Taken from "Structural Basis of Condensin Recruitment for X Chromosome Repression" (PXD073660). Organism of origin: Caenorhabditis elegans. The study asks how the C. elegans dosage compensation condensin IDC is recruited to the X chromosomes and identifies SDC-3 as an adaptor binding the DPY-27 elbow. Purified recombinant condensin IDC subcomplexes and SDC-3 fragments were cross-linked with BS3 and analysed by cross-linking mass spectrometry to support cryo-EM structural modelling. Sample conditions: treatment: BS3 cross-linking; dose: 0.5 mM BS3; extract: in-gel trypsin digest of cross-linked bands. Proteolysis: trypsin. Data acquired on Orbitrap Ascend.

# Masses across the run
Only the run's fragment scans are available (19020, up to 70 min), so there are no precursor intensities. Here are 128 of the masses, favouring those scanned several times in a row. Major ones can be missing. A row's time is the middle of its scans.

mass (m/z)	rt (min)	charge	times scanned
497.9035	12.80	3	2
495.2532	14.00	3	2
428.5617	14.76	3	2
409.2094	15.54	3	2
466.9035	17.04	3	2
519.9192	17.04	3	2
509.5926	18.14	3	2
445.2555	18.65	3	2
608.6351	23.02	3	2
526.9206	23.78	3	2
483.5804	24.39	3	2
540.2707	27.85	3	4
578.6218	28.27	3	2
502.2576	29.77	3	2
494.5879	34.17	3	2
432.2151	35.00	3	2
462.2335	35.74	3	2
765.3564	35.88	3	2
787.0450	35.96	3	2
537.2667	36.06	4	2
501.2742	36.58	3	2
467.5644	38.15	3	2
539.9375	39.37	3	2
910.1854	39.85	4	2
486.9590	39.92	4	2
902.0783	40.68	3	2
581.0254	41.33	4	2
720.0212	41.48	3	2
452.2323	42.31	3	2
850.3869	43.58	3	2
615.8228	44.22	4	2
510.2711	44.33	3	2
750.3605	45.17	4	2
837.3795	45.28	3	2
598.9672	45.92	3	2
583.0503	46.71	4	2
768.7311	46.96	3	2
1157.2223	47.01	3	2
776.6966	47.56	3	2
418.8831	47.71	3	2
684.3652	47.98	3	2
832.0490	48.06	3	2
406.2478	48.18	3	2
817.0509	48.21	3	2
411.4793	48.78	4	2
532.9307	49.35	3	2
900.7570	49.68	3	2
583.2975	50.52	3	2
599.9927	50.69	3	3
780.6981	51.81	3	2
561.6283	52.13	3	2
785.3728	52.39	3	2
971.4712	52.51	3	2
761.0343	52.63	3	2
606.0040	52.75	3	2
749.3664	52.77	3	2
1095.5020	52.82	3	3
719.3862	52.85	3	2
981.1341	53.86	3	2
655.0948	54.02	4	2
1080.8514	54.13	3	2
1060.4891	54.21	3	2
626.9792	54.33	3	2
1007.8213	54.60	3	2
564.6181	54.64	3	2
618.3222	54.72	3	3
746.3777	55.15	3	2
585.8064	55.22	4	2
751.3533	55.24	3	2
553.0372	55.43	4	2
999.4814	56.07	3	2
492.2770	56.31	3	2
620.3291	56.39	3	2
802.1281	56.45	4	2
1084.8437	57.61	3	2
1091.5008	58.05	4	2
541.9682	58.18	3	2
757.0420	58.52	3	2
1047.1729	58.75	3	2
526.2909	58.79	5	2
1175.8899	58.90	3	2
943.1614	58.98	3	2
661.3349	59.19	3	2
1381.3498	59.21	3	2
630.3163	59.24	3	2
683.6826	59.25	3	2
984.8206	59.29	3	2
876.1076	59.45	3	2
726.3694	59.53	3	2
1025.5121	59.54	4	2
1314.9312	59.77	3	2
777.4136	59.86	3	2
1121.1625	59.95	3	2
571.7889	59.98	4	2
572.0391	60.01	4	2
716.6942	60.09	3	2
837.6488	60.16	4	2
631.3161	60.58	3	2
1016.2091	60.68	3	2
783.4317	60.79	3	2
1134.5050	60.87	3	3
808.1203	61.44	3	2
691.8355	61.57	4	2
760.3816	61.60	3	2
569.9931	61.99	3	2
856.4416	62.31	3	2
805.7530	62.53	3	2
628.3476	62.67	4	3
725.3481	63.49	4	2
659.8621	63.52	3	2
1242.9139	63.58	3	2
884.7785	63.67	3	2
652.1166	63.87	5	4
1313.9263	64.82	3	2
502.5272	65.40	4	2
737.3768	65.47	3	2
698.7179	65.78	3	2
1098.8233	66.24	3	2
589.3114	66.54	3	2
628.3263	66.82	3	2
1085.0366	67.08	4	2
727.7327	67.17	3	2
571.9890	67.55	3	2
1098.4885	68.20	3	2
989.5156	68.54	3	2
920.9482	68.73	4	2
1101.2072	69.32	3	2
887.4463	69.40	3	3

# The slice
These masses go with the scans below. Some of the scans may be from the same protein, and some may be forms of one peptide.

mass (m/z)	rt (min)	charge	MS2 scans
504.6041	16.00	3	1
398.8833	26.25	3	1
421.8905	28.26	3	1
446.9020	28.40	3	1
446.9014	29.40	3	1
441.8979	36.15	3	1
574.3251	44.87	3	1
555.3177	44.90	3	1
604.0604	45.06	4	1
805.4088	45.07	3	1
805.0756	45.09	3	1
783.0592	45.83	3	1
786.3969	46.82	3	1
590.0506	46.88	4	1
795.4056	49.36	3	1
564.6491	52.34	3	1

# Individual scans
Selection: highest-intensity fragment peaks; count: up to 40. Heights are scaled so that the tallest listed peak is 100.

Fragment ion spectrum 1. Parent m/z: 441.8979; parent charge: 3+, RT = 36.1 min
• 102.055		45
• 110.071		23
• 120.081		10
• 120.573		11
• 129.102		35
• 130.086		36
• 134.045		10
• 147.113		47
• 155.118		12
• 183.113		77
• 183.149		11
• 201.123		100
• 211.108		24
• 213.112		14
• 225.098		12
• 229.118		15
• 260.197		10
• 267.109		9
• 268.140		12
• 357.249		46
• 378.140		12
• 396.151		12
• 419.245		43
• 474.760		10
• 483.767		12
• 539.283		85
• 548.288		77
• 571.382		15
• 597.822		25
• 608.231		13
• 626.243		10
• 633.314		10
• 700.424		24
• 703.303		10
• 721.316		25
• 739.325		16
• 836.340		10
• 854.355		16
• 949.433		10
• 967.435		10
Peak annotations: y1 +K (147.113), y2 +L (260.197), y3 +P (357.249), y5 +TL (571.382), y6 +E (700.424), y7++ +H (419.245), y8++ +E (483.767), y9++ +E (548.288), y10++ +V (597.822), b2 +[Acetyl]-SV (229.118), b7 (854.355), b8 +L (967.435), y1-H2O (129.102), y1-NH3 (130.086), y8-H2O++ (474.760), y9-H2O++ (539.283), b2-H2O (211.108), b7-H2O (836.340), b8-H2O (949.433), a1 (102.055), a2 (201.123), internal-EH (267.109), internal-EEH-H2O (378.140), internal-EEH (396.151), immonium H (110.071)
Top hit: [Acetyl]-SVEEHETLPLK (85%)
From: Zinc finger protein sdc-3 (sdc-3, P34706)

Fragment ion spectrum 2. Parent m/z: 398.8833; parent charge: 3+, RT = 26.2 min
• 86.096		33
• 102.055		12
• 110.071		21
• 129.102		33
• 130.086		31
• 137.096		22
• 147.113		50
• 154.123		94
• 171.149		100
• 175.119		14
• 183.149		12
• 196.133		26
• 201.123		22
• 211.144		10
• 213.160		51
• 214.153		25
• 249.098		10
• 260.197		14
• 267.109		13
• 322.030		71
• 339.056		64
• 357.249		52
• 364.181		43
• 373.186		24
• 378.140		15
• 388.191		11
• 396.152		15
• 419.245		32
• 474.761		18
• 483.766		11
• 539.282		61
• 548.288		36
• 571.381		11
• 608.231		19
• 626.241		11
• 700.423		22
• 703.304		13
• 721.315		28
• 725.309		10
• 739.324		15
Relative to scan 1, this peptide measures about 129.04 Da lighter. The peaks in common include scan 1's y1, y2, y3, y5, y6, y7++, y8++ and y9++. Shifted by that mass: scan 1's b7 to 725.309 (b6 here).
Peak annotations: y1 +K (147.113), y2 +L (260.197), y3 +P (357.249), y5 +TL (571.381), y6 +E (700.423), y7++ +H (419.245), y8++ +E (483.766), y9++ +E (548.288), b6 (725.309), y1-H2O (129.102), y1-NH3 (130.086), y8-H2O++ (474.761), y9-H2O++ (539.282), a2 (201.123), internal-EEH-H2O (378.140), internal-EEH (396.152), immonium L/I (86.096), immonium E (102.055), immonium H (110.071)
Top hit: VEEHETLPLK (99%)
From: Zinc finger protein sdc-3 (sdc-3, P34706)

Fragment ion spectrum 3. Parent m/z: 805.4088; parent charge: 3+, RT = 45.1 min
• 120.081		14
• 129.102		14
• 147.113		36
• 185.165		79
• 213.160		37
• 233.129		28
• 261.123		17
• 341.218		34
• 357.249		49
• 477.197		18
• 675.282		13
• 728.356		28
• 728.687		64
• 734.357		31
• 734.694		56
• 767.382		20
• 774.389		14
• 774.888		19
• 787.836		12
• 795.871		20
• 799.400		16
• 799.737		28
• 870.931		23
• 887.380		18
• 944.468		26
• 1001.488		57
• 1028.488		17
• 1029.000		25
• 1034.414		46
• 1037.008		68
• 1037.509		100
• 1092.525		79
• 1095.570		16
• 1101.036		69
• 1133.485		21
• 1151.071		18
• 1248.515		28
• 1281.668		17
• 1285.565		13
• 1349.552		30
Peak annotations: y1 +K (147.113), y3 +PL (357.249), y9 (1095.570), y11 +SV (1281.668), y17++ (1037.509), y18+++ +Q (734.694), y19++ +V (1151.071), b2 +IV (213.160), b3 +Q (341.218), y1-H2O (129.102), y17-H2O++ (1028.488), y18-H2O++ (1092.525), a2 (185.165), parent-H2O+++ (799.400), parent-NH3+++ (799.737), immonium F (120.081)
Top hit: IVQANFNC[Carbamidomethyl]K[Carboxymethyl]SVEEHETLPLK (35%)
From: Zinc finger protein sdc-3 (sdc-3, P34706), if the peptide is right

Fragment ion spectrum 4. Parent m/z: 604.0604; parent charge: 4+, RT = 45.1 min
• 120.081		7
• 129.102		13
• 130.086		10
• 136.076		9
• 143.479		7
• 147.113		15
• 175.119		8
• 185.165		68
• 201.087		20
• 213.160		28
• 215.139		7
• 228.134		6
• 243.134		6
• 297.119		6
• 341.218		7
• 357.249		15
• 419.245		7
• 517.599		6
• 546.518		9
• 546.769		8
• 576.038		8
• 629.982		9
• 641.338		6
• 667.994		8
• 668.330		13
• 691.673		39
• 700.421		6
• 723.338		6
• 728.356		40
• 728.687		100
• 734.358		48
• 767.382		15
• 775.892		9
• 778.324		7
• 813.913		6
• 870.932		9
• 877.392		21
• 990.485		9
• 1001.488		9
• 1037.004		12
Against scan 2, this peptide measures about 1218.58 Da heavier. The peaks in common include scan 2's y1, y3, y6 and y7++.
Peak annotations: y1 +K (147.113), y3 +PL (357.249), y6 +ETL (700.421), y7++ +H (419.245), y11++ (641.338), y13++ +C[Carbamidomethyl]K[Carbamidomethyl] (813.913), y14++ +N (870.932), y15+++ +F (629.982), y16++ +N (1001.488), y16+++ (667.994), y17++ +A (1037.004), y17+++ (691.673), y18+++ +Q (734.358), y19+++ +V (767.382), b2 +IV (213.160), b3 +Q (341.218), y1-H2O (129.102), y1-NH3 (130.086), a2 (185.165), internal-TL (215.139), internal-VQ (228.134), immonium F (120.081), y16+++ M+1 (668.330)
Top hit: IVQANFNC[Carbamidomethyl]K[Carbamidomethyl]SVEEHETLPLK (75%)
From: Zinc finger protein sdc-3 (sdc-3, P34706), if the peptide is right

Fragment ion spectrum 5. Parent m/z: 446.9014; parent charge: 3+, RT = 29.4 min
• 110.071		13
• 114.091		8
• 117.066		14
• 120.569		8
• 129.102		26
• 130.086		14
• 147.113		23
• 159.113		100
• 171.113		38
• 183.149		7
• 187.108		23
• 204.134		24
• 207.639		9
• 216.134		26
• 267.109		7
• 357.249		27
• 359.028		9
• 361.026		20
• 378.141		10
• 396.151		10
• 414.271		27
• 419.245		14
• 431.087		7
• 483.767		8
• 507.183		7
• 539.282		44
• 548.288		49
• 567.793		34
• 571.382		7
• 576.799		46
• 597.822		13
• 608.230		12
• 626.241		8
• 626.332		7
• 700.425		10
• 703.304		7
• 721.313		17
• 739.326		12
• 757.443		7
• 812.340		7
Against scan 1, this peptide measures about 15.01 Da heavier. Shared peaks include that scan's y1, y3, y5, y6, y7++ and y8++.
Peak annotations: y1 +K (147.113), y3 +PL (357.249), y5 +TL (571.382), y6 +E (700.425), y7++ +H (419.245), y8++ +E (483.767), y9++ +E[Carbamidomethyl] (576.799), y10++ +V (626.332), b2 +SV (187.108), y1-H2O (129.102), y1-NH3 (130.086), y9-H2O++ (567.793), a2 (159.113), internal-EH (267.109), internal-EHE-H2O (378.141), internal-EHE (396.151), immonium H (110.071)
Top hit: SVE[Carbamidomethyl]EHETLPLK (60%); or SVEE[Carbamidomethyl]HETLPLK (5%)
Same sequence; the site is what is uncertain.
From: Zinc finger protein sdc-3 (sdc-3, P34706), if the peptide is right

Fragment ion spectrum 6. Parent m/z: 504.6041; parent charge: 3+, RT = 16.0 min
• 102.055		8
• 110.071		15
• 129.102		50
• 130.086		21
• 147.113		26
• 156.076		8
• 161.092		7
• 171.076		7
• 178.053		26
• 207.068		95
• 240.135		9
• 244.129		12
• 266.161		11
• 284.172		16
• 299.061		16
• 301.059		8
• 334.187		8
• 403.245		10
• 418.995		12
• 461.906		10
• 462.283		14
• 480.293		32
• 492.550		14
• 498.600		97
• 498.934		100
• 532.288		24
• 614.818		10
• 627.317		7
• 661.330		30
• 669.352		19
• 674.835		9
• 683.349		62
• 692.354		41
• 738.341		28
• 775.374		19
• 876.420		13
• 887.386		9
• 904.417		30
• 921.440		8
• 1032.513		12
Peak annotations: y1 +K (147.113), y2 +H (284.172), y4 +PV (480.293), b3 +RVF (403.245), b4 +E (532.288), b5 +E (661.330), b6 +N (775.374), b7 +E (904.417), b8 +K (1032.513), b10++ +PV (614.818), b11++ +H (683.349), y1-H2O (129.102), y1-NH3 (130.086), y2-H2O (266.161), y4-H2O (462.283), y11-H2O++ (669.352), b7-NH3 (887.386), b11-NH3++ (674.835), a7 (876.420), parent-H2O+++ (498.600), internal-PVH (334.187), immonium E (102.055), immonium H (110.071), parent-H2O+++ M+1 (498.934)
Top hit: RVFEENEKPVHK (99%)
From: Zinc finger protein sdc-3 (sdc-3, P34706)

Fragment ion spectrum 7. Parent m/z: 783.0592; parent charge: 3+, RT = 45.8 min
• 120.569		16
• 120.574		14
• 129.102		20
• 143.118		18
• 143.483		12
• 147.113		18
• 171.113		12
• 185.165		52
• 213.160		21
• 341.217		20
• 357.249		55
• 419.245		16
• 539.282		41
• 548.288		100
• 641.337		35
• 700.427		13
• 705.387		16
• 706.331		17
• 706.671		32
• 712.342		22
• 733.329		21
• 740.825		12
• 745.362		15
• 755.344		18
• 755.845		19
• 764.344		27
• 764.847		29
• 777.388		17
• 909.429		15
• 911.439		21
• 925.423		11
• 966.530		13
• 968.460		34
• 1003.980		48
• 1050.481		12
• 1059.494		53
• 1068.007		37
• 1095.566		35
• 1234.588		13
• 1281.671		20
Against scan 2, the neutral mass is about 1152.53 Da heavier. Recurring here: scan 2's y1, y3, y6, y7++ and y9++.
Peak annotations: y1 +K (147.113), y3 +PL (357.249), y6 +ETL (700.427), y7++ +H (419.245), y8 +E (966.530), y9 +E (1095.566), y9++ (548.288), y11 +SV (1281.671), y11++ (641.337), y12++ +K (705.387), y15++ +FNC[Trioxidation] (911.439), y16++ +N (968.460), y17++ +A (1003.980), y18++ +Q (1068.007), y18+++ (712.342), y19+++ +V (745.362), b2 +IV (213.160), b3 +Q (341.217), b13++ (755.845), y1-H2O (129.102), y9-H2O++ (539.282), y18-NH3++ (1059.494), b11-H2O (1234.588), a2 (185.165), parent-NH3+++ (777.388)
Top hit: IVQANFNC[Trioxidation]KSVEEHETLPLK (85%)
From: Zinc finger protein sdc-3 (sdc-3, P34706)

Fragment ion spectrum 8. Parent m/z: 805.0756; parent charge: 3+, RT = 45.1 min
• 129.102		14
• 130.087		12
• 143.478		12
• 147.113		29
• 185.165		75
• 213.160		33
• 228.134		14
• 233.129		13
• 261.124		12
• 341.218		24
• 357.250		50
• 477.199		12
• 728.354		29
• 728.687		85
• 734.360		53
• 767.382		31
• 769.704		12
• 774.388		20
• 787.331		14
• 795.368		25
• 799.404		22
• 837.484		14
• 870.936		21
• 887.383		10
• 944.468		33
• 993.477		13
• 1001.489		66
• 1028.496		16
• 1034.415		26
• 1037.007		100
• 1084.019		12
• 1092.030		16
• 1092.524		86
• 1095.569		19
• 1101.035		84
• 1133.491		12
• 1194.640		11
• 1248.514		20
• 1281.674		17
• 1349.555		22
Against scan 7, this peptide measures about 66.05 Da heavier. Shared peaks include scan 7's b2, b3, y1, y3, y9 and y11. Moved by the same mass, divided by the ion's charge: that scan's y15++ to 944.468, y16++ to 1001.489, y17++ to 1037.007, y18++ to 1101.035, y18+++ to 734.360.
Peak annotations: y1 +K (147.113), y3 +PL (357.250), y7 (837.484), y9 +EE (1095.569), y10 +V (1194.640), y11 +S (1281.674), y14++ +NC[Carbamidomethyl]K[Carbamidomethyl] (870.936), y15++ +F (944.468), y16++ +N (1001.489), y17++ +A (1037.007), y18++ +Q (1101.035), y18+++ (734.360), y19+++ +V (767.382), b2 +IV (213.160), b3 +Q (341.218), y1-H2O (129.102), y1-NH3 (130.087), y17-NH3++ (1028.496), y18-H2O++ (1092.030), y18-NH3++ (1092.524), a2 (185.165), parent-NH3+++ (799.404), internal-VQ (228.134)
Top hit: IVQANFNC[Carbamidomethyl]K[Carbamidomethyl]SVEEHETLPLK (75%)
From: Zinc finger protein sdc-3 (sdc-3, P34706), if the peptide is right

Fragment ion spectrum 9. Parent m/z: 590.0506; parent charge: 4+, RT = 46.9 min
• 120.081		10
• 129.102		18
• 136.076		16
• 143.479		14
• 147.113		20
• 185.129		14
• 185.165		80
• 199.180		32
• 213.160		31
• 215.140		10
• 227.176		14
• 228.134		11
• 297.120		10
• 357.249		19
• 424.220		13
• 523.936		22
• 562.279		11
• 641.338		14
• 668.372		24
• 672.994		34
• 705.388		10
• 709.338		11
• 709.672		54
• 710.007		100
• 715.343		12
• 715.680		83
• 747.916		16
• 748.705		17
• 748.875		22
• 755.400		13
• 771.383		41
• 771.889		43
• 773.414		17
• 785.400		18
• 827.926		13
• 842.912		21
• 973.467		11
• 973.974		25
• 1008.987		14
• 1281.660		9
Relative to scan 7, the neutral mass is about 10.02 Da heavier. Recurring here: scan 7's b2, y1, y3, y11, y11++ and y12++. Moved by the same mass, divided by the ion's charge: that scan's y16++ to 973.467, y17++ to 1008.987, y18+++ to 715.680, y19+++ to 748.705.
Peak annotations: y1 +K (147.113), y3 +PL (357.249), y11 (1281.660), y11++ (641.338), y12++ +K (705.388), y13++ +C[Carbamidomethyl] (785.400), y13+++ (523.936), y14++ +N[Deamidated] (842.912), y14+++ (562.279), y16++ +NF (973.467), y17++ +A (1008.987), y17+++ (672.994), y18+++ +Q (715.680), y19+++ +V (748.705), b2 +IV (213.160), y1-H2O (129.102), a2 (185.165), internal-TL (215.140), internal-VQ (228.134), immonium F (120.081), y16++ M+1 (973.974)
Top hit: IVQANFN[Deamidated]C[Carbamidomethyl]KSVEEHETLPLK (85%); or IVQAN[Deamidated]FNC[Carbamidomethyl]KSVEEHETLPLK (10%)
Same sequence; the site is what is uncertain.
From: Zinc finger protein sdc-3 (sdc-3, P34706)

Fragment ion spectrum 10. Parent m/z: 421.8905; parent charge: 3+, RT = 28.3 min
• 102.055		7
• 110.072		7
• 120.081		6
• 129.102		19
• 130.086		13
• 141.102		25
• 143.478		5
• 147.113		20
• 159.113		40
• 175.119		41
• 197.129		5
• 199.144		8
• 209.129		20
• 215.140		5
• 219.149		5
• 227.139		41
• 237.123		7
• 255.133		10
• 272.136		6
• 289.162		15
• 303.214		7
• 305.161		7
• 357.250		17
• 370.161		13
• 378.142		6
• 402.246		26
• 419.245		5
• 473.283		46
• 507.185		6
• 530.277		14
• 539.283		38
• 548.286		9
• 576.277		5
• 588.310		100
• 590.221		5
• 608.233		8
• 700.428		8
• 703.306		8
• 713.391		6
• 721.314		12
Peak annotations: y1 +K (147.113), y3 +PL (357.250), y6 +ETL (700.428), y7++ +H (419.245), y9++ +EE[Dehydrated] (539.283), y1-H2O (129.102), y1-NH3 (130.086), y9-H2O++ (530.277), a2 (159.113), internal-EE[Dehydrated]H (378.142), internal-EE[Dehydrated]HE (507.185), immonium E (102.055), immonium H (110.072)
Top hit: SVEE[Dehydrated]HETLPLK (40%); or SVE[Dehydrated]EHETLPLK (40%); or S[Dehydrated]VEEHETLPLK (10%)
Same sequence; the site is what is uncertain.
From: Zinc finger protein sdc-3 (sdc-3, P34706)

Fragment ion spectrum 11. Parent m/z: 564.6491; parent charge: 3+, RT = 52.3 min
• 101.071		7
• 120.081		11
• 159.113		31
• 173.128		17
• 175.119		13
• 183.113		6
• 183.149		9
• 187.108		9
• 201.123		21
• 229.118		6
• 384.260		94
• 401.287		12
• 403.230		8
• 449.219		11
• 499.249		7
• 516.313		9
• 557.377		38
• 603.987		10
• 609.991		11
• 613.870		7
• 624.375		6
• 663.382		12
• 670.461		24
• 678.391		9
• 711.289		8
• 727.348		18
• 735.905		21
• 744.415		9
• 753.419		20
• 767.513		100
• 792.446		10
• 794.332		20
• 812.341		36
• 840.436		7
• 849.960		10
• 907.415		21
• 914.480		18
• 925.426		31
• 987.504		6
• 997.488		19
Peak annotations: y1 +R (175.119), y3 +II (401.287), y4 +K[Formyl] (557.377), y5 +L (670.461), y6 +P (767.513), y6++ (384.260), y10++ (624.375), y12++ +EE (753.419), b2 +SV (187.108), b6 (711.289), b7 +T (812.341), b8 +L (925.426), y12-H2O++ (744.415), b7-H2O (794.332), b8-H2O (907.415), a2 (159.113), internal-VE-CO (201.123), internal-VE (229.118)
Top hit: SVEEHETLPLK[Formyl]IIR (90%)
From: Zinc finger protein sdc-3 (sdc-3, P34706)

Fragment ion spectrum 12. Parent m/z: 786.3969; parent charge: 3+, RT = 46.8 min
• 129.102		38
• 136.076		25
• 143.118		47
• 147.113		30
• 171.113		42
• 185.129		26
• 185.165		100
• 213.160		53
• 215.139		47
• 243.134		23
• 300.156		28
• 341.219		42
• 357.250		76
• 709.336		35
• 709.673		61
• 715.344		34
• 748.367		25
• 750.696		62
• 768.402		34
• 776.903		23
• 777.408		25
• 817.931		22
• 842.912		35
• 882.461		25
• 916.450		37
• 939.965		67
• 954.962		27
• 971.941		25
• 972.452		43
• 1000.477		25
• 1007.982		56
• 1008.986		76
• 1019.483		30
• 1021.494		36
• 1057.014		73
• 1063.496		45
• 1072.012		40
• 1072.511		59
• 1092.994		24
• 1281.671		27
The same neutral mass as scan 9, in a different charge state and at about the same time. Recurring here: that scan's b2, y1, y3, y11, y14++ and y17++.
Peak annotations: y1 +K (147.113), y3 +PL (357.250), y11 (1281.671), y14++ +N[Deamidated]C[Carbamidomethyl]K (842.912), y15++ +F (916.450), y17++ +AN (1008.986), b2 +IV (213.160), b3 +Q (341.219), y1-H2O (129.102), y17-NH3++ (1000.477), a2 (185.165)
Top hit: IVQANFN[Deamidated]C[Carbamidomethyl]KSVEEHETLPLK (85%)
From: Zinc finger protein sdc-3 (sdc-3, P34706)

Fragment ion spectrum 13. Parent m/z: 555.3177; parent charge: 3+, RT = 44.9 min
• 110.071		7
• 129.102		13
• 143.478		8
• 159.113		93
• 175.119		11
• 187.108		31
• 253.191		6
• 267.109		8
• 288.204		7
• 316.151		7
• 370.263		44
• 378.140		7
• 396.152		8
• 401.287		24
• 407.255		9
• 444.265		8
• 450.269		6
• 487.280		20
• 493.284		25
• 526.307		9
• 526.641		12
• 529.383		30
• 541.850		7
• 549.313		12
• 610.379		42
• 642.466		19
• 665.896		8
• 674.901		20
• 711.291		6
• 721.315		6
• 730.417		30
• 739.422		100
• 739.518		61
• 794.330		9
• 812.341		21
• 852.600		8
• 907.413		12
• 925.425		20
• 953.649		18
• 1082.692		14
Relative to scan 11, the neutral mass is about 27.99 Da lighter. Shared peaks include that scan's b2, b6, b7, b8, y1 and y3. Shifted by that mass, divided by the ion's charge: scan 11's y4 to 529.383, y5 to 642.466, y6 to 739.518, y6++ to 370.263, y10++ to 610.379.
Peak annotations: y1 +R (175.119), y2 +I (288.204), y3 +I (401.287), y4 +K (529.383), y5 +L (642.466), y6 +P (739.518), y6++ (370.263), y7 +L (852.600), y8 +T (953.649), y9 +E (1082.692), y9++ (541.850), y10++ +H (610.379), y11++ +E (674.901), y11+++ (450.269), y12++ +E (739.422), y12+++ (493.284), y13+++ +V (526.307), b2 +SV (187.108), b3 +E (316.151), b6 +EHE (711.291), b7 +T (812.341), b8 +L (925.425), y11-H2O++ (665.896), y12-H2O++ (730.417), b7-H2O (794.330), b8-H2O (907.413), a2 (159.113), parent-H2O+++ (549.313), internal-EH (267.109), internal-EEH-H2O (378.140), internal-EEH (396.152), immonium H (110.071), y13+++ M+1 (526.641)
Top hit: SVEEHETLPLKIIR (99%)
From: Zinc finger protein sdc-3 (sdc-3, P34706)

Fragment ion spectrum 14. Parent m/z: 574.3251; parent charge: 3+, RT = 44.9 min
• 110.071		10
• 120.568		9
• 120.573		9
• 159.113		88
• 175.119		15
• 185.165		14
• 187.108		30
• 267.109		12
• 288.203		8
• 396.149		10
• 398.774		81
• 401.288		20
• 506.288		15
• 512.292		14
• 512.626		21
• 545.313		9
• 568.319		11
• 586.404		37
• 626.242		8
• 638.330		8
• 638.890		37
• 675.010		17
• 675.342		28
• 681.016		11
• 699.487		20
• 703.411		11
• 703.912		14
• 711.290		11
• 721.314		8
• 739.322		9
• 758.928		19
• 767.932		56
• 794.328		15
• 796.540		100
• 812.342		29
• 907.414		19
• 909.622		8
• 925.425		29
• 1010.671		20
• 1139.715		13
Compared with scan 13, the neutral mass is about 57.02 Da heavier. The peaks in common include scan 13's b2, b6, b7, b8, y1, y2 and y3. Shifted by that mass, divided by the ion's charge: that scan's y4 to 586.404, y5 to 699.487, y6 to 796.540, y6++ to 398.774, y7 to 909.622.
Peak annotations: y1 +R (175.119), y2 +I (288.203), y3 +I (401.288), y4 +K[Carbamidomethyl] (586.404), y5 +L (699.487), y6 +P (796.540), y6++ (398.774), y7 +L (909.622), y8 +T (1010.671), y9 +E (1139.715), y10++ +H (638.890), y11++ +E (703.411), y12++ +E (767.932), y12+++ (512.292), y13+++ +V (545.313), b2 +SV (187.108), b6 (711.290), b7 +T (812.342), b8 +L (925.425), y12-H2O++ (758.928), b7-H2O (794.328), b8-H2O (907.414), a2 (159.113), parent-H2O+++ (568.319), internal-EH (267.109), internal-EEH (396.149), immonium H (110.071), y12+++ M+1 (512.626), y11++ M+1 (703.912)
Top hit: SVEEHETLPLK[Carbamidomethyl]IIR (90%)
From: Zinc finger protein sdc-3 (sdc-3, P34706)

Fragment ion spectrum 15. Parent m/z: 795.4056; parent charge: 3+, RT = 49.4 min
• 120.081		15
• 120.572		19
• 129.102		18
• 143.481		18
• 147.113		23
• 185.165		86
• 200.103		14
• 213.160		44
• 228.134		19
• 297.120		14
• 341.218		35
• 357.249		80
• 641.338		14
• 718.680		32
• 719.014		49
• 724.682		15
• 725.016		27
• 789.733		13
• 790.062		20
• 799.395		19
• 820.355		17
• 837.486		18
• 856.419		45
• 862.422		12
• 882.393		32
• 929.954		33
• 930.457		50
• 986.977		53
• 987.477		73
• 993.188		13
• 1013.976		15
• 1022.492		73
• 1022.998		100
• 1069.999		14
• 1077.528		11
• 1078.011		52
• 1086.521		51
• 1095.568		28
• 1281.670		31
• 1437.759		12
Compared with scan 9, the neutral mass is about 27.02 Da heavier. Shared peaks include scan 9's b2, y1, y3, y11 and y11++. Shifted by that mass, divided by the ion's charge: that scan's y14++ to 856.419, y16++ to 986.977, y17++ to 1022.492, y18+++ to 724.682.
Peak annotations: y1 +K (147.113), y3 +PL (357.249), y7 (837.486), y9 +EE (1095.568), y11 +SV (1281.670), y11++ (641.338), y12 +K[Formyl] (1437.759), y13++ +C[Carbamidomethyl] (799.395), y14++ +N (856.419), y15++ +F (929.954), y16++ +N (986.977), y17++ +A (1022.492), y18++ +Q (1086.521), y18+++ (724.682), b2 +IV (213.160), b3 +Q (341.218), y1-H2O (129.102), y17-NH3++ (1013.976), y18-NH3++ (1078.011), a2 (185.165), parent-NH3+++ (789.733), internal-QA (200.103), internal-VQ (228.134), immonium F (120.081), y18+++ M+1 (725.016), parent-NH3+++ M+1 (790.062), y15++ M+1 (930.457), y16++ M+1 (987.477), y17++ M+1 (1022.998)
Top hit: IVQANFNC[Carbamidomethyl]K[Formyl]SVEEHETLPLK (90%)
From: Zinc finger protein sdc-3 (sdc-3, P34706)

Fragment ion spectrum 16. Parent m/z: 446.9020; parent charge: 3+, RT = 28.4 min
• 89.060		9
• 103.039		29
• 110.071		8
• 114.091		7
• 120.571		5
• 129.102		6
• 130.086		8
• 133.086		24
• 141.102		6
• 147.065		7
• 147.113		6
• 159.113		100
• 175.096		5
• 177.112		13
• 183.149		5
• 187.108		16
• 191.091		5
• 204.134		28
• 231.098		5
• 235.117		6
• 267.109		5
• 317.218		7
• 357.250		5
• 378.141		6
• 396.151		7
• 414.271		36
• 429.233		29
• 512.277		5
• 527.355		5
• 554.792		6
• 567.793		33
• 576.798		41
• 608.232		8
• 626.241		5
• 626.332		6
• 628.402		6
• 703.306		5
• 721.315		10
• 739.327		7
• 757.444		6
Peak annotations: no assignments
Top hit: no confident match

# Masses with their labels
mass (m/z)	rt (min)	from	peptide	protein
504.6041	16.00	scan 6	RVFEENEKPVHK	sdc-3
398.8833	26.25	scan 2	VEEHETLPLK	sdc-3
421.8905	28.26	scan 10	SVEE[Dehydrated]HETLPLK (site uncertain)	sdc-3
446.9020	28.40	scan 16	unlabelled	-
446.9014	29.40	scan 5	SVE[Carbamidomethyl]EHETLPLK (uncertain)	sdc-3, if the peptide is right
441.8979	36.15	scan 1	[Acetyl]-SVEEHETLPLK	sdc-3
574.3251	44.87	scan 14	SVEEHETLPLK[Carbamidomethyl]IIR	sdc-3
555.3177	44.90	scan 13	SVEEHETLPLKIIR	sdc-3
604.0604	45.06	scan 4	IVQANFNC[Carbamidomethyl]K[Carbamidomethyl]SVEEHETLPLK (uncertain)	sdc-3, if the peptide is right
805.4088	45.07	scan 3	IVQANFNC[Carbamidomethyl]K[Carboxymethyl]SVEEHETLPLK (only a guess)	sdc-3, if the peptide is right
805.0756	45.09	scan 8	IVQANFNC[Carbamidomethyl]K[Carbamidomethyl]SVEEHETLPLK (uncertain)	sdc-3, if the peptide is right
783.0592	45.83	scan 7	IVQANFNC[Trioxidation]KSVEEHETLPLK	sdc-3
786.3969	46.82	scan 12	IVQANFN[Deamidated]C[Carbamidomethyl]KSVEEHETLPLK	sdc-3
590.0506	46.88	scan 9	IVQANFN[Deamidated]C[Carbamidomethyl]KSVEEHETLPLK (site uncertain)	sdc-3
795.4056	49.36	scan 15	IVQANFNC[Carbamidomethyl]K[Formyl]SVEEHETLPLK	sdc-3
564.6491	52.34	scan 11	SVEEHETLPLK[Formyl]IIR	sdc-3

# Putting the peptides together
- Scans 1, 2, 6, 7, 9, 10, 11, 12, 13, 14 and 15: 5 peptides of Zinc finger protein sdc-3 (sdc-3, P34706). These scans cover residues 1779-1812 of its 2150 residues. Scans 3, 4, 5 and 8 may belong here too.